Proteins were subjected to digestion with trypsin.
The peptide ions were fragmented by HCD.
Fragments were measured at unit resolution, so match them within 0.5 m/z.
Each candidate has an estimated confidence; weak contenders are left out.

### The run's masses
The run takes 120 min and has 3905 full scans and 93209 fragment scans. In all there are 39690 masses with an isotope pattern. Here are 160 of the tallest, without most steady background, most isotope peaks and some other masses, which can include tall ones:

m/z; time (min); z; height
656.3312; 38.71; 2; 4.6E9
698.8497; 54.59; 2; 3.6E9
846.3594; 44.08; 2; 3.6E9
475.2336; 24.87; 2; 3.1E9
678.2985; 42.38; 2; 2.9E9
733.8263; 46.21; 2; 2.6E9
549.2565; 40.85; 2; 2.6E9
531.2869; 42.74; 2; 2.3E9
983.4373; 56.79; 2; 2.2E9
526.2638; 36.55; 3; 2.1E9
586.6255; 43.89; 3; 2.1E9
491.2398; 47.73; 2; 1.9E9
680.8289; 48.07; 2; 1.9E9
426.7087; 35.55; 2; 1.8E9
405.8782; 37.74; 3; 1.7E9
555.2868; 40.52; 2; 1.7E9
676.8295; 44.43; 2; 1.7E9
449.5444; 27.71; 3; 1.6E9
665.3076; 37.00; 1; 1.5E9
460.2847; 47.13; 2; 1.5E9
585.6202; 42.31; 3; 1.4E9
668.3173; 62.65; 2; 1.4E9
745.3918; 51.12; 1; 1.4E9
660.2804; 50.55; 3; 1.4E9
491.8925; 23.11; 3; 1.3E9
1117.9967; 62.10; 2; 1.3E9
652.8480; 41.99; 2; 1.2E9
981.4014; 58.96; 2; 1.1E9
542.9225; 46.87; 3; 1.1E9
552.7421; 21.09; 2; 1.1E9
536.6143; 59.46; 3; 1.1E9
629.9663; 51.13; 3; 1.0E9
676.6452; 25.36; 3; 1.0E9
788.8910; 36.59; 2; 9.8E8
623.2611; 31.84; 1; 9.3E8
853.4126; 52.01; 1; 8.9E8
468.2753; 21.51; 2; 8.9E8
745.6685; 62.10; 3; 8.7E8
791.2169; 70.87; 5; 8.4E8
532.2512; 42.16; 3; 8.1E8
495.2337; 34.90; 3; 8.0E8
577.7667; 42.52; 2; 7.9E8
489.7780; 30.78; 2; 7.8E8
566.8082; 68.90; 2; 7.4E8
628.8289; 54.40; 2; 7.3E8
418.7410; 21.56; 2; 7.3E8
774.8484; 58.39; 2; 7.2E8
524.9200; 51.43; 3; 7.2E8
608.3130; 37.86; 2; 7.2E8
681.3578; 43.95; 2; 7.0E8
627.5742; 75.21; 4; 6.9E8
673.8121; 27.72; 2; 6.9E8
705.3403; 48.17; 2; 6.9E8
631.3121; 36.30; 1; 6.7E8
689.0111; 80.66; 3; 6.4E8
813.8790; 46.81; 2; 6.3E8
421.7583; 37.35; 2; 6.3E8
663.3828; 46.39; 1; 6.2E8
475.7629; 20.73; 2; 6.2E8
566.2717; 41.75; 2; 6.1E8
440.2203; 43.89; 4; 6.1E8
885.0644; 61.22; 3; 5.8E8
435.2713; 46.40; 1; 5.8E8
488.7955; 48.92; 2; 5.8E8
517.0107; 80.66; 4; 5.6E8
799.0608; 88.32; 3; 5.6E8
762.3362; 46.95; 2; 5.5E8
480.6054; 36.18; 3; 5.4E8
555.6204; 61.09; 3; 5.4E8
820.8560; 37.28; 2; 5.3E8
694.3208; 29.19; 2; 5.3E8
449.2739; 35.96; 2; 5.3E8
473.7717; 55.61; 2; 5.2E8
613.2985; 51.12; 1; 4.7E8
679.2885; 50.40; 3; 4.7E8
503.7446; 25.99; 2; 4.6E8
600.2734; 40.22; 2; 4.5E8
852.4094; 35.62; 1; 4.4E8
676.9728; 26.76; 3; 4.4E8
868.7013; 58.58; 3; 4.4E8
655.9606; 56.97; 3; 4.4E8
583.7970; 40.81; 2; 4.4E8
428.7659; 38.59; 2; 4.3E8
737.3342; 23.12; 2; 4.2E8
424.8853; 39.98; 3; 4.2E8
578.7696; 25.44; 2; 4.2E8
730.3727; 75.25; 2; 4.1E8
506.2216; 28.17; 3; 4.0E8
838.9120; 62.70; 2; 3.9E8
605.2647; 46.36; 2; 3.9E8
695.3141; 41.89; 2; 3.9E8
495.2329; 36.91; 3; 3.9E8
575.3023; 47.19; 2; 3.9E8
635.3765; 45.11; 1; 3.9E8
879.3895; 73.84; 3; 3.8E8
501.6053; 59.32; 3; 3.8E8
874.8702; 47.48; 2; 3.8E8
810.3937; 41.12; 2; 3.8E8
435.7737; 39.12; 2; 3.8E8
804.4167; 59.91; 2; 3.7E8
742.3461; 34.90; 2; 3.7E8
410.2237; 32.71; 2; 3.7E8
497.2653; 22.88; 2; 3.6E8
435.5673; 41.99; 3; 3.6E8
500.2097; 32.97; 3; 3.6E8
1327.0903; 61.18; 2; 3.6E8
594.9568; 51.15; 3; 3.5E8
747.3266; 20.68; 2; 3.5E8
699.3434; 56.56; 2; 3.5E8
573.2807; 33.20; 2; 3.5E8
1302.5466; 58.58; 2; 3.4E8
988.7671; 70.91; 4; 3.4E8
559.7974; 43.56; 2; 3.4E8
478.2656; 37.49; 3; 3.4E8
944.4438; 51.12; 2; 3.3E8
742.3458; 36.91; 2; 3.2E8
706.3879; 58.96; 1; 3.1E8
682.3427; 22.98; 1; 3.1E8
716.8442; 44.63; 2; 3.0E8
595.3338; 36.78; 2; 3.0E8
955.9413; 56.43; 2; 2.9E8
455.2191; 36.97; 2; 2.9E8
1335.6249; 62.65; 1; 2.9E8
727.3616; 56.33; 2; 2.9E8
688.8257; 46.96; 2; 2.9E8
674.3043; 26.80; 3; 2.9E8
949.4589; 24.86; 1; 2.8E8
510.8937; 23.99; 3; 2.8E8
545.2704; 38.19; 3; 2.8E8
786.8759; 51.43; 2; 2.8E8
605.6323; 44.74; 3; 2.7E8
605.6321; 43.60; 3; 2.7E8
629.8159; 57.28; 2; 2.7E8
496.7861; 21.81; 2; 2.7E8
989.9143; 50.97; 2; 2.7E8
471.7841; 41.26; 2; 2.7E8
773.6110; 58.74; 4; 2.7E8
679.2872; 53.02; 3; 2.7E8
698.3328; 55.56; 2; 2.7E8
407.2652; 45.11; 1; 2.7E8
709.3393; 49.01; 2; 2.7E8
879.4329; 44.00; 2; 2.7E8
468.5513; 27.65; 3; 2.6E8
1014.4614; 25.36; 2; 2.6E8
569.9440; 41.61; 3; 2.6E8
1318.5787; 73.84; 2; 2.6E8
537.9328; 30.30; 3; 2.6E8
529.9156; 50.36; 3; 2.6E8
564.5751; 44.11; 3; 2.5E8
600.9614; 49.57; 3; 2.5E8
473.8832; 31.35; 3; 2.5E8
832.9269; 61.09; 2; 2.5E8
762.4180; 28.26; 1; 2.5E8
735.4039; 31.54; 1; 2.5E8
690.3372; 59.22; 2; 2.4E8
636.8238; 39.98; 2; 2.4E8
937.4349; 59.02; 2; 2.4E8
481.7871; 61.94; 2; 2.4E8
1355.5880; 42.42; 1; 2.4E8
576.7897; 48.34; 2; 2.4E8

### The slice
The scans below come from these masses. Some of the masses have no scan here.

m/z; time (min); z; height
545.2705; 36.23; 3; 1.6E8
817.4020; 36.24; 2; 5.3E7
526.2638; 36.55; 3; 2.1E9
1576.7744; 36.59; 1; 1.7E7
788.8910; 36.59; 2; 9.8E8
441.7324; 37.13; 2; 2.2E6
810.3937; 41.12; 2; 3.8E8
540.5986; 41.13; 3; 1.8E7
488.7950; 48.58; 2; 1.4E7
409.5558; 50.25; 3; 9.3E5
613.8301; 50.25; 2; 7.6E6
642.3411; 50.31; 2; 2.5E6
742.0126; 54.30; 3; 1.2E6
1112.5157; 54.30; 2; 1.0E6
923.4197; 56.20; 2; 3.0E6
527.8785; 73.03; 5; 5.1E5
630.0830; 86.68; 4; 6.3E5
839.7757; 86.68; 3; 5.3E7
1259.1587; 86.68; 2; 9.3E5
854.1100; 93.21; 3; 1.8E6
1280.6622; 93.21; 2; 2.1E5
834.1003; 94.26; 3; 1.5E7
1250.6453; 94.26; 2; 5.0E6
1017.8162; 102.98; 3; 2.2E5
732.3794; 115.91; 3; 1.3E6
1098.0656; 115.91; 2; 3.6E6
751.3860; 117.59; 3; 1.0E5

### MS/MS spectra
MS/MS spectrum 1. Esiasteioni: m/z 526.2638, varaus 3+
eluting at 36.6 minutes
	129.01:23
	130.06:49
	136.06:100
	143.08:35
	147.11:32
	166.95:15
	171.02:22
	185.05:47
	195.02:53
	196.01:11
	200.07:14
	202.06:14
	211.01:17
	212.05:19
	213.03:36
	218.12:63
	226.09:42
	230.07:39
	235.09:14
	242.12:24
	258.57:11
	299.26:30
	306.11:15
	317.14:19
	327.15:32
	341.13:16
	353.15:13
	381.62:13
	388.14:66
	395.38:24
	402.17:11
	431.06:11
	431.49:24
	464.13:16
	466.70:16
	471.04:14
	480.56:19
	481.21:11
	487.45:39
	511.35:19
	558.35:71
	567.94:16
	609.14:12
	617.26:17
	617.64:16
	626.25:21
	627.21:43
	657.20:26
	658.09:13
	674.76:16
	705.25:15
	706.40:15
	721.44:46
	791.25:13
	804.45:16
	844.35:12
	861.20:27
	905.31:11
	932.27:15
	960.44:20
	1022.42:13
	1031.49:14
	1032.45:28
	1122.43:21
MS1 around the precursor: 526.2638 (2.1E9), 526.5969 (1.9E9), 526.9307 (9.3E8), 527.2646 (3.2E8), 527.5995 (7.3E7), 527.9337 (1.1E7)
Plausible peptides:
* DNPQTHYYAVAVAK, 99%
Fragment ions: 130.06 [y1-NH3]; 136.06 [imm(Y)]; 147.11 [y1]; 202.06 [a2]; 212.05 [b2-H2O]; 213.03 [b2-NH3]; 218.12 [y2]; 230.07 [b2]; 299.26 [y3-H2O or a3]; 317.14 [y3]; 327.15 [b3]; 388.14 [y4]; 487.45 [y5]; 511.35 [y9++]; 558.35 [y6]; 721.44 [y7]

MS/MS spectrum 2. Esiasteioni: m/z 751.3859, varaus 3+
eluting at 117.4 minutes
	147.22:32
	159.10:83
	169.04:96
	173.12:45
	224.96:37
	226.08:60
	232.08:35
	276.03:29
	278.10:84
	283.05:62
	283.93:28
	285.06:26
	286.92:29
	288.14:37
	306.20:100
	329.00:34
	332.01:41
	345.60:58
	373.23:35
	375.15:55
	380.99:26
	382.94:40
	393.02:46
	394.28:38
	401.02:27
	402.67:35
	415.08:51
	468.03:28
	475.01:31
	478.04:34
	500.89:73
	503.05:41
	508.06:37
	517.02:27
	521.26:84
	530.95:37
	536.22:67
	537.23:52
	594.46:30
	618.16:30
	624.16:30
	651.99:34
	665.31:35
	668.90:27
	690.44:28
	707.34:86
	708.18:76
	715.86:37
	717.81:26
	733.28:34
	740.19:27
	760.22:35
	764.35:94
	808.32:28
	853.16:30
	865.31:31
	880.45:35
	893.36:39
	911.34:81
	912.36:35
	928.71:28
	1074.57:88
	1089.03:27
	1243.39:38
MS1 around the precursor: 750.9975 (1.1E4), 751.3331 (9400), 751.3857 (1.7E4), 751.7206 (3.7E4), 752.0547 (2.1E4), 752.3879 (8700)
Plausible peptides:
* [Carbamidomethyl]-TFSQWVFGPAYFVEYLIK, 75%
* something else, 25%
Fragment ions: 147.22 [y1]; 278.10 [a2]; 306.20 [b2]; 373.23 [y3]; 393.02 [b3]; 521.26 [b4]; 536.22 [y4]; 665.31 [y5]; 707.34 [b5]; 764.35 [y6]; 911.34 [y7]; 912.36 [y7 iso1]; 1074.57 [y8]

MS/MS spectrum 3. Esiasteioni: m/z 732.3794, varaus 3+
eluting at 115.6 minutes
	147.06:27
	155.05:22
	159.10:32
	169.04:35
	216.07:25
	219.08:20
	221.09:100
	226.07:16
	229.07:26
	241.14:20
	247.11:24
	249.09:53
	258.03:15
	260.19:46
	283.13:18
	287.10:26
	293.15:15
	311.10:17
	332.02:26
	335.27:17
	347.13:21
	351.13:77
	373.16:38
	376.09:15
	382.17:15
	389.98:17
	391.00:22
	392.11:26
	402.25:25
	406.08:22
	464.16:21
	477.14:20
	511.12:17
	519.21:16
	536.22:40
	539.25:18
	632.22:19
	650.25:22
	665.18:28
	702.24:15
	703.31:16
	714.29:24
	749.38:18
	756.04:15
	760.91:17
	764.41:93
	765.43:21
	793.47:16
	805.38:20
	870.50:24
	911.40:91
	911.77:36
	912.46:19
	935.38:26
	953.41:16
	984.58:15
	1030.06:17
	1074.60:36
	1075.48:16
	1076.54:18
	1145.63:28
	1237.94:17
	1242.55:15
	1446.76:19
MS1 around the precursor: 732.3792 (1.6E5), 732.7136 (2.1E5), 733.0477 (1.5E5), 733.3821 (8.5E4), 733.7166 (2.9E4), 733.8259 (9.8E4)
Plausible peptides:
* TFSQWVFGPAYFVEYLIK, 99%
Fragment ions: 147.06 [y1]; 159.10 [imm(W)]; 221.09 [a2]; 249.09 [b2]; 260.19 [y2]; 373.16 [y3]; 464.16 [b4]; 519.21 [y4-NH3]; 536.22 [y4]; 632.22 [b5-H2O]; 650.25 [b5]; 665.18 [y5]; 749.38 [b6]; 764.41 [y6]; 765.43 [y6 iso1]; 911.40 [y7]; 935.38 [b8-H2O]; 953.41 [b8]; 1074.60 [y8]; 1075.48 [y8 iso1]; 1145.63 [y9]; 1242.55 [y10]; 1446.76 [y12]

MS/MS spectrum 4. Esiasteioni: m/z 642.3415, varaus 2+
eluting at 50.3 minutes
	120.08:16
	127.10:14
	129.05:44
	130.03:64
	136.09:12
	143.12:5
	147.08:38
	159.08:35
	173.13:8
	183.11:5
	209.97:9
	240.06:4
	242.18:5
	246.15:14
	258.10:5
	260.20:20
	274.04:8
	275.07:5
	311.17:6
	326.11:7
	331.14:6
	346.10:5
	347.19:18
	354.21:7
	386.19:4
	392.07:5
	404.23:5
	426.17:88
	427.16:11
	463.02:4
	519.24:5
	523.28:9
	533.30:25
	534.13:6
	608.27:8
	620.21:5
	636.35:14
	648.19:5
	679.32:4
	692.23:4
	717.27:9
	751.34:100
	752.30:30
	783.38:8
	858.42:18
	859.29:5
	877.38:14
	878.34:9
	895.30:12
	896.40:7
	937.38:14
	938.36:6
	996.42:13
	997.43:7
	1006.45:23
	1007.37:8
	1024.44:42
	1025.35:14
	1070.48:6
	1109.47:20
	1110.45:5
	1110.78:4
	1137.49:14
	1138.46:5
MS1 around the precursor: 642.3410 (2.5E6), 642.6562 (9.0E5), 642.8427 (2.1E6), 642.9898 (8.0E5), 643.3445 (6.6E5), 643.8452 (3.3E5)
Plausible peptides:
* [Carbamidomethyl]-RPDPIDWSLK, 75%
* RPD[Carbamidomethyl]PIDWSLK, 5%
* something else, 20%
Fragment ions (top candidate): 129.05 [y1-H2O]; 130.03 [y1-NH3]; 147.08 [y1]; 159.08 [imm(W)]; 242.18 [y2-H2O]; 260.20 [y2]; 311.17 [b2]; 347.19 [y3]; 426.17 [b3]; 427.16 [b3 iso1]; 523.28 [b4]; 533.30 [y4]; 534.13 [y4 iso1]; 608.27 [a5]; 636.35 [b5]; 648.19 [y5]; 751.34 [b6]; 752.30 [b6 iso1]; 858.42 [y7]; 859.29 [y7 iso1]; 937.38 [b7]; 938.36 [b7 iso1]; 996.42 [a8]; 1006.45 [b8-H2O]; 1024.44 [b8]; 1025.35 [b8 iso1]; 1070.48 [y9]; 1137.49 [b9]; 1138.46 [b9 iso1]

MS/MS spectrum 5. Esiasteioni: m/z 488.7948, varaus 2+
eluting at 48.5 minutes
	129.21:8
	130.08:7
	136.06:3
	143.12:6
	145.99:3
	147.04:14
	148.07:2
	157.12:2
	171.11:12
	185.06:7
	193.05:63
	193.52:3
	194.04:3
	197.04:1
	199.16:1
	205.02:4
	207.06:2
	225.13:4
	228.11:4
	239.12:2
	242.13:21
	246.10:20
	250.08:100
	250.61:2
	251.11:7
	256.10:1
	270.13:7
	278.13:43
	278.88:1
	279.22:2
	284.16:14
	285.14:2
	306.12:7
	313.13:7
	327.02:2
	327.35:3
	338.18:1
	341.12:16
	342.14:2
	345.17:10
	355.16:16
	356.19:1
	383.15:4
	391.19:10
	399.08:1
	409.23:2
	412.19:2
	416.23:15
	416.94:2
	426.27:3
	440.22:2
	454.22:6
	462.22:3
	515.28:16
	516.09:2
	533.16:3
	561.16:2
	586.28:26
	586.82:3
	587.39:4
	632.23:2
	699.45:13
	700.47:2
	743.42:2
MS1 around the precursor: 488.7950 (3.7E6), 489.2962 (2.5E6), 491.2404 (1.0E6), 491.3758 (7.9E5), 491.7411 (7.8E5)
Plausible peptides:
* YLNAVGLVK, 85%
* YNLAVGLVK, 15%
Fragment ions (top candidate): 147.04 [y1]; 228.11 [y2-H2O]; 246.10 [y2]; 341.12 [y3-H2O]; 391.19 [b3]; 416.23 [y4]; 462.22 [b4]; 515.28 [y5]; 516.09 [y5 iso1]; 586.28 [y6]

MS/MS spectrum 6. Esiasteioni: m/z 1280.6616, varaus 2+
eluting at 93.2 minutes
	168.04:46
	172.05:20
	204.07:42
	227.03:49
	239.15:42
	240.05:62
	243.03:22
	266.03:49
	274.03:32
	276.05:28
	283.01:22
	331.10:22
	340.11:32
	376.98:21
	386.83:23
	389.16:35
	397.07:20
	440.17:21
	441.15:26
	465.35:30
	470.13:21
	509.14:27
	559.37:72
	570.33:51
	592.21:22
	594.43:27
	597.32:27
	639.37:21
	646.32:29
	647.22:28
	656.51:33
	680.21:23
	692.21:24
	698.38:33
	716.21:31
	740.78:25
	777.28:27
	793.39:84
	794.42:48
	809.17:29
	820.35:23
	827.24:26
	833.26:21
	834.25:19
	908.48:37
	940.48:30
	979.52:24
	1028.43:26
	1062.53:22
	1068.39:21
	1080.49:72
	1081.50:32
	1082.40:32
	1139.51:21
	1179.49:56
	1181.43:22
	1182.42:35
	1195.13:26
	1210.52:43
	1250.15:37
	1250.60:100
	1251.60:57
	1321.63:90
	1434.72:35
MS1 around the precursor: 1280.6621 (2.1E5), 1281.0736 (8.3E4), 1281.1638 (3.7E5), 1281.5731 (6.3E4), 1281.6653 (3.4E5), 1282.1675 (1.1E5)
Plausible peptides:
* [Carbamyl]-QKPELTEEQLAAVTADFSGLLEK, 35%
* something else, 65%
Fragment ions: 172.05 [b1]; 276.05 [y2]; 283.01 [b2-NH3]; 389.16 [y3]; 397.07 [b3]; 509.14 [b4-NH3]; 559.37 [y5]; 639.37 [b5]; 646.32 [y6]; 793.39 [y7]; 794.42 [y7 iso1]; 908.48 [y8]; 979.52 [y9]; 1062.53 [y10-H2O]; 1080.49 [y10]; 1081.50 [y10 iso1]; 1179.49 [y11]; 1195.13 [y22++]; 1250.60 [y12]; 1251.60 [y12 iso1]; 1321.63 [y13]; 1434.72 [y14]

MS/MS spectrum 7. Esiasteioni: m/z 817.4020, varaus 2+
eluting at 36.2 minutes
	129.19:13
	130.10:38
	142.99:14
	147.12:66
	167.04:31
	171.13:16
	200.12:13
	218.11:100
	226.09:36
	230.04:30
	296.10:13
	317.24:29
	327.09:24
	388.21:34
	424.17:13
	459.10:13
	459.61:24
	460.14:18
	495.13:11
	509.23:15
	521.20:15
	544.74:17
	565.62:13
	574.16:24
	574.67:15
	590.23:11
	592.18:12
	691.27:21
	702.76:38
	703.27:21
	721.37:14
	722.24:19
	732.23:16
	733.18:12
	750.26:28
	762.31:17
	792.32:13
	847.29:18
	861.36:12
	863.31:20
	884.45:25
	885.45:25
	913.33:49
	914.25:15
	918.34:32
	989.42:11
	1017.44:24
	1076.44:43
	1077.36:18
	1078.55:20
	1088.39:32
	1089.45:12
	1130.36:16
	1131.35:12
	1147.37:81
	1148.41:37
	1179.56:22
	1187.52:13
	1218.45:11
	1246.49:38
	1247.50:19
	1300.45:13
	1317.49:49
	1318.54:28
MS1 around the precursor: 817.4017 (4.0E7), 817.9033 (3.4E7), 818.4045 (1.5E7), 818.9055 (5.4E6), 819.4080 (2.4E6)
Compared with scan 1, this peptide measures about 57.02 Da heavier. The peaks in common include that scan's b2, b3, y1, y2, y3, y4 and y7.
Plausible peptides:
* DNPQTH[Carbamidomethyl]YYAVAVAK, 90%
Fragment ions: 130.10 [y1-NH3]; 147.12 [y1]; 200.12 [y2-H2O]; 218.11 [y2]; 230.04 [b2]; 317.24 [y3]; 327.09 [b3]; 388.21 [y4]; 574.16 [b9++]; 590.23 [y10++]; 702.76 [y12++]; 721.37 [y7]; 722.24 [a6]; 732.23 [b6-H2O]; 750.26 [b6]; 884.45 [y8]; 913.33 [b7]; 914.25 [b7 iso1]; 1076.44 [b8]; 1077.36 [b8 iso1]; 1078.55 [y9]; 1130.36 [b9-NH3]; 1131.35 [b9-NH3 iso1]; 1147.37 [b9]; 1148.41 [b9 iso1]; 1179.56 [y10]; 1246.49 [b10]; 1247.50 [b10 iso1]; 1300.45 [b11-NH3]; 1317.49 [b11]; 1318.54 [b11 iso1]

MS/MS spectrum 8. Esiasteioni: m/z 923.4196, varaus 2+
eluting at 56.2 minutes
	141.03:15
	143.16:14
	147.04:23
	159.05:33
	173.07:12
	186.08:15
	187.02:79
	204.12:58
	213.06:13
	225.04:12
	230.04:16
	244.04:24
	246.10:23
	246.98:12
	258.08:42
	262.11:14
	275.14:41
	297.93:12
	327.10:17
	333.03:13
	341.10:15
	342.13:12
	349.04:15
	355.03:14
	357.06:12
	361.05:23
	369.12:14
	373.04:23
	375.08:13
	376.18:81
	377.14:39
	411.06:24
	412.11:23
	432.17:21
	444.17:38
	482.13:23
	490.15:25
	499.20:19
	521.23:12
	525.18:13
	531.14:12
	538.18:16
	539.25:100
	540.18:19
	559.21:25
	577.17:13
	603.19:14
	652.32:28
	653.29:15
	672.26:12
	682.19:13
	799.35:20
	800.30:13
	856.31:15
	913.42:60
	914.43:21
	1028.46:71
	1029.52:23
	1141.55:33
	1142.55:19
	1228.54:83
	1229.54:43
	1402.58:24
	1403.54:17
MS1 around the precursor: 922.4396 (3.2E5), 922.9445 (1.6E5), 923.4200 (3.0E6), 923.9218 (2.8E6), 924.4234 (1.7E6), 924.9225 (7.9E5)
Plausible peptides: none found

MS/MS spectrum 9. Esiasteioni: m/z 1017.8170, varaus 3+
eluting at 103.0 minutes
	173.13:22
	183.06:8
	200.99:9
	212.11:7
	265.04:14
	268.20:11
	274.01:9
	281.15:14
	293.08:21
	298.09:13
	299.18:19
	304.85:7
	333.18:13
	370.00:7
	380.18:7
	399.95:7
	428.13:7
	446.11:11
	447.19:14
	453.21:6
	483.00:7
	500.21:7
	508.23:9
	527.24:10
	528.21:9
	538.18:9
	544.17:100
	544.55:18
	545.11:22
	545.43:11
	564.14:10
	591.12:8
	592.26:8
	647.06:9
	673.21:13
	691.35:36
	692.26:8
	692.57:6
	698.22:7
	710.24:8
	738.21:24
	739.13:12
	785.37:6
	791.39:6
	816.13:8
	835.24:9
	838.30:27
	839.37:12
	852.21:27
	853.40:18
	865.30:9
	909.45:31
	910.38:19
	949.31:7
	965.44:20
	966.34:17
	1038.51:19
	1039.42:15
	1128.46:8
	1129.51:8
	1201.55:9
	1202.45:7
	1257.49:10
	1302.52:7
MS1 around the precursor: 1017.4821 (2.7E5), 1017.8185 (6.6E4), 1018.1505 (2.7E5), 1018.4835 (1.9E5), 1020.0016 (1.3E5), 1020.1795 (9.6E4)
Plausible peptides:
* SLPLGC[Carbamidomethyl]YFNIYEFGSTYEAFFPNSVK at M+1, 90%
Fragment ions: 173.13 [a2]; 183.06 [b2-H2O]; 200.99 [b2]; 298.09 [b3]; 333.18 [y3]; 447.19 [y4]; 527.24 [y5-NH3]; 544.17 [y5]; 691.35 [y6]; 692.26 [y6 iso1]; 791.39 [b7]; 838.30 [y7]; 839.37 [y7 iso1]; 909.45 [y8]; 910.38 [y8 iso1]; 1038.51 [y9]; 1039.42 [y9 iso1]; 1201.55 [y10]; 1202.45 [y10 iso1]

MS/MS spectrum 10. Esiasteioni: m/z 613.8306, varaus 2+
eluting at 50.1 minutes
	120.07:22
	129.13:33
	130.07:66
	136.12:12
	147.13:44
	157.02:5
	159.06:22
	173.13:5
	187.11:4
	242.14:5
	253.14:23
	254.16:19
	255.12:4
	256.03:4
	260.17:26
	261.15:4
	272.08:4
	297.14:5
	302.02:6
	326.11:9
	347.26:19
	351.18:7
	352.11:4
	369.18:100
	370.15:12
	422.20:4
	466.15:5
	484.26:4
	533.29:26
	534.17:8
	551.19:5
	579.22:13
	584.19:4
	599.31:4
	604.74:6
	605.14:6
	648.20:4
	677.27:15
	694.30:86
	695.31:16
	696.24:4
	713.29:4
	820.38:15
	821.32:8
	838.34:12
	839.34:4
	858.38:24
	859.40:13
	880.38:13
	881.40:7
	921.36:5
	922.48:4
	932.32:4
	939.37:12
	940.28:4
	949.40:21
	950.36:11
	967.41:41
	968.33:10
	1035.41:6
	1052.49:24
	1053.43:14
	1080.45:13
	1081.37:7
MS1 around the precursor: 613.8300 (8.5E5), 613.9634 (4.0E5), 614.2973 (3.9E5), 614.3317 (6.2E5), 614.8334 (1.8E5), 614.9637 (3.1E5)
Plausible peptides:
* RPDPIDWSLK, 99%
Fragment ions: 129.13 [a1]; 130.07 [y1-NH3]; 147.13 [y1]; 159.06 [imm(W)]; 242.14 [y2-H2O]; 254.16 [b2]; 260.17 [y2]; 347.26 [y3]; 351.18 [b3-H2O]; 369.18 [b3]; 370.15 [b3 iso1]; 466.15 [b4]; 533.29 [y4]; 534.17 [y4 iso1]; 579.22 [b5]; 648.20 [y5]; 677.27 [b6-NH3]; 694.30 [b6]; 695.31 [b6 iso1]; 858.38 [y7]; 859.40 [y7 iso1]; 880.38 [b7]; 881.40 [b7 iso1]; 949.40 [b8-H2O]; 967.41 [b8]; 968.33 [b8 iso1]; 1052.49 [y9-H2O or a9]; 1080.45 [b9]; 1081.37 [b9 iso1]

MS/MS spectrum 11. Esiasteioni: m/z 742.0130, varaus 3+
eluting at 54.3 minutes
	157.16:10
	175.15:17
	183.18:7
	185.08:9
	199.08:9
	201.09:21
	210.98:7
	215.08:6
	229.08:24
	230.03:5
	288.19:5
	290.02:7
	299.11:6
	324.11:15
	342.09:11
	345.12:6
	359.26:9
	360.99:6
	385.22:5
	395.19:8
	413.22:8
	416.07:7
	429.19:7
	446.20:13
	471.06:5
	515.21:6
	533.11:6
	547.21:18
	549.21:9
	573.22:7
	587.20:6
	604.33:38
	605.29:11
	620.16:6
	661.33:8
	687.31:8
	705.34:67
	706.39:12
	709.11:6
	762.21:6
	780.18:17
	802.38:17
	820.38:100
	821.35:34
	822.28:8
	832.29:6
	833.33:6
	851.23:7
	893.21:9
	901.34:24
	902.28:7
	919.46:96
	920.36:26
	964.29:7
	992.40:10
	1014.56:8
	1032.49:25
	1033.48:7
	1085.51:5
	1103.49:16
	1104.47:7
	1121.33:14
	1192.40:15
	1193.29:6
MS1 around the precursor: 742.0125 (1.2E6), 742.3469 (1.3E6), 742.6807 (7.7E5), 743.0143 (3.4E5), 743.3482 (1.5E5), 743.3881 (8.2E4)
Plausible peptides:
* EVIAC[Carbamidomethyl]SDGC[Carbamidomethyl]EAIVDTGTSAIR, 99%
Fragment ions: 157.16 [y1-H2O]; 175.15 [y1]; 201.09 [a2]; 210.98 [b2-H2O]; 229.08 [b2]; 288.19 [y2]; 324.11 [b3-H2O]; 342.09 [b3]; 359.26 [y3]; 385.22 [a4]; 395.19 [b4-H2O]; 413.22 [b4]; 429.19 [y4-NH3]; 446.20 [y4]; 547.21 [y5]; 573.22 [b5]; 604.33 [y6]; 605.29 [y6 iso1]; 687.31 [y7-H2O]; 705.34 [y7]; 706.39 [y7 iso1]; 802.38 [y8-H2O]; 820.38 [y8]; 821.35 [y8 iso1]; 832.29 [b8]; 901.34 [y9-H2O]; 902.28 [y9-H2O iso1]; 919.46 [y9]; 920.36 [y9 iso1]; 964.29 [a9]; 992.40 [b9]; 1014.56 [y10-H2O]; 1032.49 [y10]; 1033.48 [y10 iso1]; 1085.51 [y11-H2O]; 1103.49 [y11]; 1104.47 [y11 iso1]; 1121.33 [b10]; 1192.40 [b11]; 1193.29 [b11 iso1]

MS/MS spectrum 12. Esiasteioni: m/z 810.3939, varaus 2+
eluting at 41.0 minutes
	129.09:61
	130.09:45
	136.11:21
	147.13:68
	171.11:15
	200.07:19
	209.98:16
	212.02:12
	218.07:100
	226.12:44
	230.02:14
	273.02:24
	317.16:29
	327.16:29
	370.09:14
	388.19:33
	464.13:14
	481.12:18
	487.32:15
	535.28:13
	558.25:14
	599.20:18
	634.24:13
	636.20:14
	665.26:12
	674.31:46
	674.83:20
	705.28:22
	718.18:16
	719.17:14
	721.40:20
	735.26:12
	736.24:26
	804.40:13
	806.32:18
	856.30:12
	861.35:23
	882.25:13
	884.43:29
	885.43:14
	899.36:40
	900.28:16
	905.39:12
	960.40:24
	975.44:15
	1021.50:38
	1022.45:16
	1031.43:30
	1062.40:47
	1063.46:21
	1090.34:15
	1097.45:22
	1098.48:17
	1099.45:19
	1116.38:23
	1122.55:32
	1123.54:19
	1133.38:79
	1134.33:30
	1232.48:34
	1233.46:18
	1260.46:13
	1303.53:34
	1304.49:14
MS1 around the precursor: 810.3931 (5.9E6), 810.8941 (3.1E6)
Compared with scan 7, this peptide measures about 14.02 Da lighter. Shared peaks include that scan's y1, y2, y3, y4, y7 and y8. Moved by the same mass: that scan's b6 to 736.24, b7 to 899.36, b8 to 1062.40, b9 to 1133.38, b10 to 1232.48.
Plausible peptides:
* [Carbamyl]-DNPQTHYYAVAVAK, 85%
* something else, 15%
Fragment ions: 129.09 [y1-H2O]; 136.11 [imm(Y)]; 147.13 [y1]; 200.07 [y2-H2O]; 218.07 [y2]; 273.02 [b2]; 317.16 [y3]; 370.09 [b3]; 388.19 [y4]; 481.12 [b4-NH3]; 487.32 [y5]; 558.25 [y6]; 599.20 [b5]; 674.31 [y12++]; 718.18 [b6-H2O]; 721.40 [y7]; 736.24 [b6]; 882.25 [b7-NH3]; 884.43 [y8]; 885.43 [y8 iso1]; 899.36 [b7]; 900.28 [b7 iso1]; 1021.50 [y9]; 1022.45 [y9 iso1]; 1062.40 [b8]; 1063.46 [b8 iso1]; 1116.38 [b9-NH3]; 1122.55 [y10]; 1123.54 [y10 iso1]; 1133.38 [b9]; 1134.33 [b9 iso1]; 1232.48 [b10]; 1233.46 [b10 iso1]; 1303.53 [b11]; 1304.49 [b11 iso1]

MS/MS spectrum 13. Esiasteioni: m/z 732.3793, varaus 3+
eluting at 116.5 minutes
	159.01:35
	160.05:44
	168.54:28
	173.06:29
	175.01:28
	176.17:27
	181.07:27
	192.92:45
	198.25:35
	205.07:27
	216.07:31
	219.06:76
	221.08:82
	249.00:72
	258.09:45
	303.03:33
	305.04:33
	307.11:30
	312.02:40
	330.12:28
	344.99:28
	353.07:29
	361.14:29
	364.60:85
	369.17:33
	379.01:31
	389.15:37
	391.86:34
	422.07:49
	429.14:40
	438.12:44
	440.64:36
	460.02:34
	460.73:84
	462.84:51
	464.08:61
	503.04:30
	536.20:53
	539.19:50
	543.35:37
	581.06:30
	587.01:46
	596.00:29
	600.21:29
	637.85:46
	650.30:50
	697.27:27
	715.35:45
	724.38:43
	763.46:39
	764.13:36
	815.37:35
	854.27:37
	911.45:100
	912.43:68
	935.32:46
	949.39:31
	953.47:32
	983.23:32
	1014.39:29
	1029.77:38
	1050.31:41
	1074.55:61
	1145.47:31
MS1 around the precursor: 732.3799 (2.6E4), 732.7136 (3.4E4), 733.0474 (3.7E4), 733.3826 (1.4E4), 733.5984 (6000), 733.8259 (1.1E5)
Same precursor as scan 3. The peaks in common include that scan's b2, b4, y4, y7, y8 and y9.
Plausible peptides:
* TFSQWVFGPAYFVEYLIK, 99%
Fragment ions: 159.01 [imm(W)]; 168.54 [b3++]; 221.08 [a2]; 249.00 [b2]; 464.08 [b4]; 536.20 [y4]; 650.30 [y11++ or b5]; 911.45 [y7]; 912.43 [y7 iso1]; 935.32 [b8-H2O]; 1050.31 [b9]; 1074.55 [y8]; 1145.47 [y9]

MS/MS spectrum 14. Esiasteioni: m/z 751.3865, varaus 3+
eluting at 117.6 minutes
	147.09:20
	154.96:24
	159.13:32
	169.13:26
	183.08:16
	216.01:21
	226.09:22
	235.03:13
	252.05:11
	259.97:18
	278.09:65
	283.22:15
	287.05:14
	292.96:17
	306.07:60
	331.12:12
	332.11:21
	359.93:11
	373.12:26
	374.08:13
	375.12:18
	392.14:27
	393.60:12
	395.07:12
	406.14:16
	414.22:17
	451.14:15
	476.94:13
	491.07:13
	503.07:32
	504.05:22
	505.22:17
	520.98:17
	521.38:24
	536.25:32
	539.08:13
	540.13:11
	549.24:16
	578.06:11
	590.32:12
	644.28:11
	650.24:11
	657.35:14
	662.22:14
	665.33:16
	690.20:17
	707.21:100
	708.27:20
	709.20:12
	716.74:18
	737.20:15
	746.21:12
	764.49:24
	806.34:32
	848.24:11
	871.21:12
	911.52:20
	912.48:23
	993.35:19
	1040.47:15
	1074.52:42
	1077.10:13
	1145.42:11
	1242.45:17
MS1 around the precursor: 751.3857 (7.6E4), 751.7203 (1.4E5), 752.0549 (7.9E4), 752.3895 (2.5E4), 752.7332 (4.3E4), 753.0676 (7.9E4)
Against scan 3, the neutral mass is about 57.02 Da heavier. Recurring here: that scan's y3, y4, y5, y6, y7, y8, y9 and y10. Shifted by that mass: scan 3's b2 to 306.07, b4 to 521.38, b5 to 707.21, b6 to 806.34.
Plausible peptides:
* [Carbamidomethyl]-TFSQWVFGPAYFVEYLIK, 75%
* something else, 25%
Fragment ions: 147.09 [y1]; 159.13 [imm(W)]; 259.97 [y2]; 278.09 [a2]; 306.07 [b2]; 373.12 [y3]; 375.12 [b3-H2O]; 503.07 [b4-H2O]; 521.38 [b4]; 536.25 [y4]; 650.24 [y11++]; 665.33 [y5]; 690.20 [b5-NH3]; 707.21 [b5]; 708.27 [b5 iso1]; 764.49 [y6]; 806.34 [b6]; 911.52 [y7]; 993.35 [b8-NH3]; 1074.52 [y8]; 1145.42 [y9]; 1242.45 [y10]

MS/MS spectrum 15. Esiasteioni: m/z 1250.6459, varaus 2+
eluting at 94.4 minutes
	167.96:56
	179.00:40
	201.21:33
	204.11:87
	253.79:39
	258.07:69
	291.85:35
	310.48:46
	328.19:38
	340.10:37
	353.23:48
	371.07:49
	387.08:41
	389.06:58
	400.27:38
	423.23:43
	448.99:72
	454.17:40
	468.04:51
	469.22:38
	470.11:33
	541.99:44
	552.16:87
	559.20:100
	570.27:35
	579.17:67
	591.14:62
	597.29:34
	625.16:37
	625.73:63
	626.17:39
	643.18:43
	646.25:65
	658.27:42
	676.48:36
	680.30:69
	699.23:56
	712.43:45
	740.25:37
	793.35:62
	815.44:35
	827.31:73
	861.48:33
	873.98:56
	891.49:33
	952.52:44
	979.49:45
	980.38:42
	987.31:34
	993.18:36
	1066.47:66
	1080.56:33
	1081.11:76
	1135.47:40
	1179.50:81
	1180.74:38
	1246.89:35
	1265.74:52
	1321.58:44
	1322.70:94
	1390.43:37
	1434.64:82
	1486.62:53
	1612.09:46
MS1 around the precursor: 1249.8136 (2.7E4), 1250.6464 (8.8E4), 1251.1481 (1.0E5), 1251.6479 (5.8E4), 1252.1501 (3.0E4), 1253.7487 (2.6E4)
Plausible peptides:
* [Gln->pyro-Glu]-QKPELTEEQLAAVTADFSGLLEK, 99%
Fragment ions: 389.06 [y3]; 559.20 [y5]; 579.17 [b5]; 625.73 [y12++ or b11++]; 646.25 [y6]; 680.30 [b6]; 793.35 [y7]; 979.49 [y9]; 1066.47 [b9]; 1080.56 [y10]; 1179.50 [y11 or b10]; 1321.58 [y13]; 1434.64 [y14]

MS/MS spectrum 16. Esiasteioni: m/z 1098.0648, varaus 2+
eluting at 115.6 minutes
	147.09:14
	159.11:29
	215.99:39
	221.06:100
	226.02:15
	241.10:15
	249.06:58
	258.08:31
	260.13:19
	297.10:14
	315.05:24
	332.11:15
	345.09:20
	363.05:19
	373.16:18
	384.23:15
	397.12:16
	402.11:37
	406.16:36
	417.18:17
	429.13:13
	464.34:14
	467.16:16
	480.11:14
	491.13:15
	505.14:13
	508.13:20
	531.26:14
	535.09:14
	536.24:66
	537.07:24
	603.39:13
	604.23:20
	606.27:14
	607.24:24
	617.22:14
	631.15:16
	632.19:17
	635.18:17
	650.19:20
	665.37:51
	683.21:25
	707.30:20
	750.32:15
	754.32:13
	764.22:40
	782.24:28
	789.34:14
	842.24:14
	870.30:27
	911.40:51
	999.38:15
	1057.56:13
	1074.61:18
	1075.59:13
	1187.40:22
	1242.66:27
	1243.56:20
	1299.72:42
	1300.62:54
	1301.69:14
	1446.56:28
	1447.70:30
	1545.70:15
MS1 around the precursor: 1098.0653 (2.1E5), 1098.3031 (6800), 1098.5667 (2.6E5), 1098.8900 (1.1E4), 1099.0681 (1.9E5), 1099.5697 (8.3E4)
The same neutral mass as scan 13, at another charge. Shared peaks include that scan's b2, b4, y4, y7 and y8.
Plausible peptides:
* TFSQWVFGPAYFVEYLIK, 99%
Fragment ions: 147.09 [y1]; 159.11 [imm(W)]; 221.06 [a2]; 249.06 [b2]; 260.13 [y2]; 373.16 [y3]; 464.34 [b4]; 536.24 [y4]; 537.07 [y4 iso1]; 632.19 [b5-H2O]; 650.19 [b5]; 665.37 [y5]; 764.22 [y6]; 911.40 [y7]; 1057.56 [y8-NH3]; 1074.61 [y8]; 1075.59 [y8 iso1]; 1242.66 [y10]; 1243.56 [y10 iso1]; 1299.72 [y11]; 1446.56 [y12]; 1447.70 [y12 iso1]; 1545.70 [y13]

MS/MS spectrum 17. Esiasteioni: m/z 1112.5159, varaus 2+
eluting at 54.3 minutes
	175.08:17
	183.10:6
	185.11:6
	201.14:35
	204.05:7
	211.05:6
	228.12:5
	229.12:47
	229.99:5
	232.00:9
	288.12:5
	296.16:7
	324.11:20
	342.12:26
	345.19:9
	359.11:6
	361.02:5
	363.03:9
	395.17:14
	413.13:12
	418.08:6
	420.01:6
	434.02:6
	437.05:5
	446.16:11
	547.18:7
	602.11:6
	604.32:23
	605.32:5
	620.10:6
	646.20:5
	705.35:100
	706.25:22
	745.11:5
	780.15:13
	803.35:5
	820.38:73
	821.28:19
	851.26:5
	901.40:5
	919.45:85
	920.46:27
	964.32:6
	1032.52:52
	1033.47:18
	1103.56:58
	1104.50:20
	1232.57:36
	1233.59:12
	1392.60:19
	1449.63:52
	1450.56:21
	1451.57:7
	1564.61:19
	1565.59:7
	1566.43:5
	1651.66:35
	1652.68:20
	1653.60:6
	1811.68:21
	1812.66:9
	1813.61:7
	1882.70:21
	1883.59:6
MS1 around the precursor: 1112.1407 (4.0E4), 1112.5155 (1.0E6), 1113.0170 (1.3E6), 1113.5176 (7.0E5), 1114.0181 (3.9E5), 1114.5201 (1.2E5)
Same neutral mass as scan 11, at another charge and at about the same time. Recurring here: that scan's y3, y4, y5, y6, y7, y8, y9 and y10.
Plausible peptides:
* EVIAC[Carbamidomethyl]SDGC[Carbamidomethyl]EAIVDTGTSAIR, 99%
Fragment ions: 175.08 [y1]; 201.14 [a2]; 211.05 [b2-H2O]; 229.12 [b2]; 288.12 [y2]; 324.11 [b3-H2O]; 342.12 [b3]; 359.11 [y3]; 395.17 [b4-H2O]; 413.13 [b4]; 446.16 [y4]; 547.18 [y5]; 604.32 [y6]; 605.32 [y6 iso1]; 705.35 [y7]; 706.25 [y7 iso1]; 803.35 [y8-NH3]; 820.38 [y8]; 821.28 [y8 iso1]; 901.40 [y9-H2O]; 919.45 [y9]; 920.46 [y9 iso1]; 964.32 [a9]; 1032.52 [y10]; 1033.47 [y10 iso1]; 1232.57 [y12]; 1233.59 [y12 iso1]; 1392.60 [y13]; 1449.63 [y14]; 1450.56 [y14 iso1]; 1564.61 [y15]; 1565.59 [y15 iso1]; 1651.66 [y16]; 1652.68 [y16 iso1]; 1811.68 [y17]; 1812.66 [y17 iso1]; 1882.70 [y18]; 1883.59 [y18 iso1]

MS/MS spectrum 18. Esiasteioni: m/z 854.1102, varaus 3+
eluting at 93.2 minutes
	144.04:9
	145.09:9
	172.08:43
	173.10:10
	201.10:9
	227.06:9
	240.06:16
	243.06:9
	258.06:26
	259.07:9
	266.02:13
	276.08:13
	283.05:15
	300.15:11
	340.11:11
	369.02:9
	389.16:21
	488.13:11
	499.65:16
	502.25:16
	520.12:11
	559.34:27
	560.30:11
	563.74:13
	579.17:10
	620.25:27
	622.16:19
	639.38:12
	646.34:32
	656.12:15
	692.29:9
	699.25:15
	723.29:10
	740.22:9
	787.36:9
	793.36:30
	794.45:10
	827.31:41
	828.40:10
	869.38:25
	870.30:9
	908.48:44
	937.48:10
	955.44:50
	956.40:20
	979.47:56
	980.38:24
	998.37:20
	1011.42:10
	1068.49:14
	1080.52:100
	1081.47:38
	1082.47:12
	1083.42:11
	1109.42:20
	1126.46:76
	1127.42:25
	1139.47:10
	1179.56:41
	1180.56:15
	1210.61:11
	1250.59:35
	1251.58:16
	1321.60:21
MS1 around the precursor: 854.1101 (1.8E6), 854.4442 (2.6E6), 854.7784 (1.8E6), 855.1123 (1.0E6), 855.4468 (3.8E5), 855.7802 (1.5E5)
Relative to scan 15, the neutral mass is about 60.03 Da heavier. The peaks in common include scan 15's y3, y5, y6, y7, y9, y10 and y13. Shifted by that mass: that scan's b5 to 639.38, b9 to 1126.46.
Plausible peptides:
* [Carbamyl]-QKPELTEEQLAAVTADFSGLLEK, 90%
Fragment ions: 144.04 [a1]; 172.08 [b1]; 258.06 [y2-H2O]; 276.08 [y2]; 283.05 [b2-NH3]; 300.15 [b2]; 389.16 [y3]; 499.65 [b8++]; 502.25 [y4]; 559.34 [y5]; 560.30 [y5 iso1]; 563.74 [b9++]; 620.25 [b10++]; 639.38 [b5]; 646.34 [y6]; 656.12 [b11++]; 723.29 [b6-NH3]; 793.36 [y7]; 794.45 [y7 iso1]; 827.31 [b15++]; 869.38 [b7]; 870.30 [b7 iso1]; 908.48 [y8]; 979.47 [y9]; 998.37 [b8]; 1080.52 [y10]; 1081.47 [y10 iso1]; 1109.42 [b9-NH3]; 1126.46 [b9]; 1127.42 [b9 iso1]; 1179.56 [y11]; 1180.56 [y11 iso1]; 1250.59 [y12]; 1251.58 [y12 iso1]; 1321.60 [y13]

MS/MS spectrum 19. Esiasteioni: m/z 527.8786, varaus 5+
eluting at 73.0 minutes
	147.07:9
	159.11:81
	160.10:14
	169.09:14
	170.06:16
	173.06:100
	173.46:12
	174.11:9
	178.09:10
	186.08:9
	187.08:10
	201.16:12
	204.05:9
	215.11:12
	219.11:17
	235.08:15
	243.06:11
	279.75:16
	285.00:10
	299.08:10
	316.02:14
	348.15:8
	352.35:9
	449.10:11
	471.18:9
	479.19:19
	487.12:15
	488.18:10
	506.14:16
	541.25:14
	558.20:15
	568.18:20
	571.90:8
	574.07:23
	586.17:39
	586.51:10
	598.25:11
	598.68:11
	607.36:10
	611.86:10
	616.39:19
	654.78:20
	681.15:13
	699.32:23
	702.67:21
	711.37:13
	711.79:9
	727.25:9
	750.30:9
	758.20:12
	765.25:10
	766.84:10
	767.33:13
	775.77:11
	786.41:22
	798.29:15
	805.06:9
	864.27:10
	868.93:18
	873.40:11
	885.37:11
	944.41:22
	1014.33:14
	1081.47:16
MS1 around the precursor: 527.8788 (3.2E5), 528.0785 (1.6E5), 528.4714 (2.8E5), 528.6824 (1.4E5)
Plausible peptides:
* ELVSEQVLEPVSERAPGSEPEPKK at M+1, 60%
* something else, 40%
Fragment ions: 147.07 [y1]; 215.11 [a2 or b4++]; 243.06 [b2]; 558.20 [b5]; 598.25 [y5]; 727.25 [y6]; 767.33 [b7-H2O]; 798.29 [y22+++ or b14++]; 868.93 [y16++]

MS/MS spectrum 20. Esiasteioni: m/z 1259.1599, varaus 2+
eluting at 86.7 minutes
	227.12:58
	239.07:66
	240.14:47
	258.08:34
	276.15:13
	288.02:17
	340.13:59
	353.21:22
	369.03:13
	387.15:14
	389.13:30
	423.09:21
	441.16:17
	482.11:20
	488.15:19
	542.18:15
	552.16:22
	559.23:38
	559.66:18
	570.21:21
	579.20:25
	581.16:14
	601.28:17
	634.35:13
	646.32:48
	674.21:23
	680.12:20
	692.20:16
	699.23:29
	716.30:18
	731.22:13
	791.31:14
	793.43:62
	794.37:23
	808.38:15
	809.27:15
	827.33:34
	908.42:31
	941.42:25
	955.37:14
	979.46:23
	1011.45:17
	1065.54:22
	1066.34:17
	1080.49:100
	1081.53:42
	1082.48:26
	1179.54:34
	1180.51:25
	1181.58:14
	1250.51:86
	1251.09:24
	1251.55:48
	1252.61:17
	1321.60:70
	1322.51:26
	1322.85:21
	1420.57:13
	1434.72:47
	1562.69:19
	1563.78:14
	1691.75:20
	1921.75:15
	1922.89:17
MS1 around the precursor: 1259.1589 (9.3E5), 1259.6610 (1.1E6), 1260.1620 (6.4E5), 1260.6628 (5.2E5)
Against scan 15, the neutral mass is about 17.03 Da heavier. Recurring here: scan 15's y3, y5, y6, y7, y9, y10, y13 and y14.
Plausible peptides:
* QKPELTEEQLAAVTADFSGLLEK, 99%
Fragment ions: 239.07 [b2-H2O]; 258.08 [y2-H2O]; 276.15 [y2]; 389.13 [y3]; 542.18 [y5-NH3]; 559.23 [y5]; 579.20 [b5-NH3]; 634.35 [b11++]; 646.32 [y6]; 793.43 [y7]; 794.37 [y7 iso1]; 808.38 [b7-H2O]; 809.27 [b7-NH3]; 908.42 [y8]; 955.37 [b8]; 979.46 [y9]; 1065.54 [b9-H2O]; 1080.49 [y10]; 1081.53 [y10 iso1]; 1179.54 [y11]; 1180.51 [y11 iso1]; 1251.09 [p-NH3++]; 1321.60 [y13]; 1322.51 [y13 iso1]; 1420.57 [b13-NH3]; 1434.72 [y14]; 1562.69 [y15]; 1563.78 [y15 iso1]; 1691.75 [y16]

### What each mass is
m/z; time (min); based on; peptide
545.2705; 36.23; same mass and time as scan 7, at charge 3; DNPQTH[Carbamidomethyl]YYAVAVAK
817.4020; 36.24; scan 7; DNPQTH[Carbamidomethyl]YYAVAVAK
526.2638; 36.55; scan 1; DNPQTHYYAVAVAK
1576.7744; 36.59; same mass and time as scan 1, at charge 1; DNPQTHYYAVAVAK
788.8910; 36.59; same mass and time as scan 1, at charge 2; DNPQTHYYAVAVAK
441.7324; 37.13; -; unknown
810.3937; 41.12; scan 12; [Carbamyl]-DNPQTHYYAVAVAK
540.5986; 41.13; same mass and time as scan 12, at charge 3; [Carbamyl]-DNPQTHYYAVAVAK
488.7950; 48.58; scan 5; YLNAVGLVK
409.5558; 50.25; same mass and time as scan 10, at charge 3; RPDPIDWSLK
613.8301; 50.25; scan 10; RPDPIDWSLK
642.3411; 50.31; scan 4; [Carbamidomethyl]-RPDPIDWSLK (uncertain)
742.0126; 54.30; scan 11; EVIAC[Carbamidomethyl]SDGC[Carbamidomethyl]EAIVDTGTSAIR
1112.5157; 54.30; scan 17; EVIAC[Carbamidomethyl]SDGC[Carbamidomethyl]EAIVDTGTSAIR
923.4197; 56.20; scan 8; unknown
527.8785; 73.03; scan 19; ELVSEQVLEPVSERAPGSEPEPKK at M+1 (uncertain)
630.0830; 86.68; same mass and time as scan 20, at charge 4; QKPELTEEQLAAVTADFSGLLEK
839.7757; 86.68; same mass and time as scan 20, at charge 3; QKPELTEEQLAAVTADFSGLLEK
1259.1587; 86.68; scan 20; QKPELTEEQLAAVTADFSGLLEK
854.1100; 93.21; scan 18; [Carbamyl]-QKPELTEEQLAAVTADFSGLLEK
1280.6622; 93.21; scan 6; [Carbamyl]-QKPELTEEQLAAVTADFSGLLEK (only a guess)
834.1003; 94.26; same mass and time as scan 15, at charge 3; [Gln->pyro-Glu]-QKPELTEEQLAAVTADFSGLLEK
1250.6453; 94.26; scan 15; [Gln->pyro-Glu]-QKPELTEEQLAAVTADFSGLLEK
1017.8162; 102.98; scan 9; SLPLGC[Carbamidomethyl]YFNIYEFGSTYEAFFPNSVK at M+1
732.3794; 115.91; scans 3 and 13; TFSQWVFGPAYFVEYLIK
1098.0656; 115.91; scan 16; TFSQWVFGPAYFVEYLIK
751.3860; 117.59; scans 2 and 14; [Carbamidomethyl]-TFSQWVFGPAYFVEYLIK (uncertain)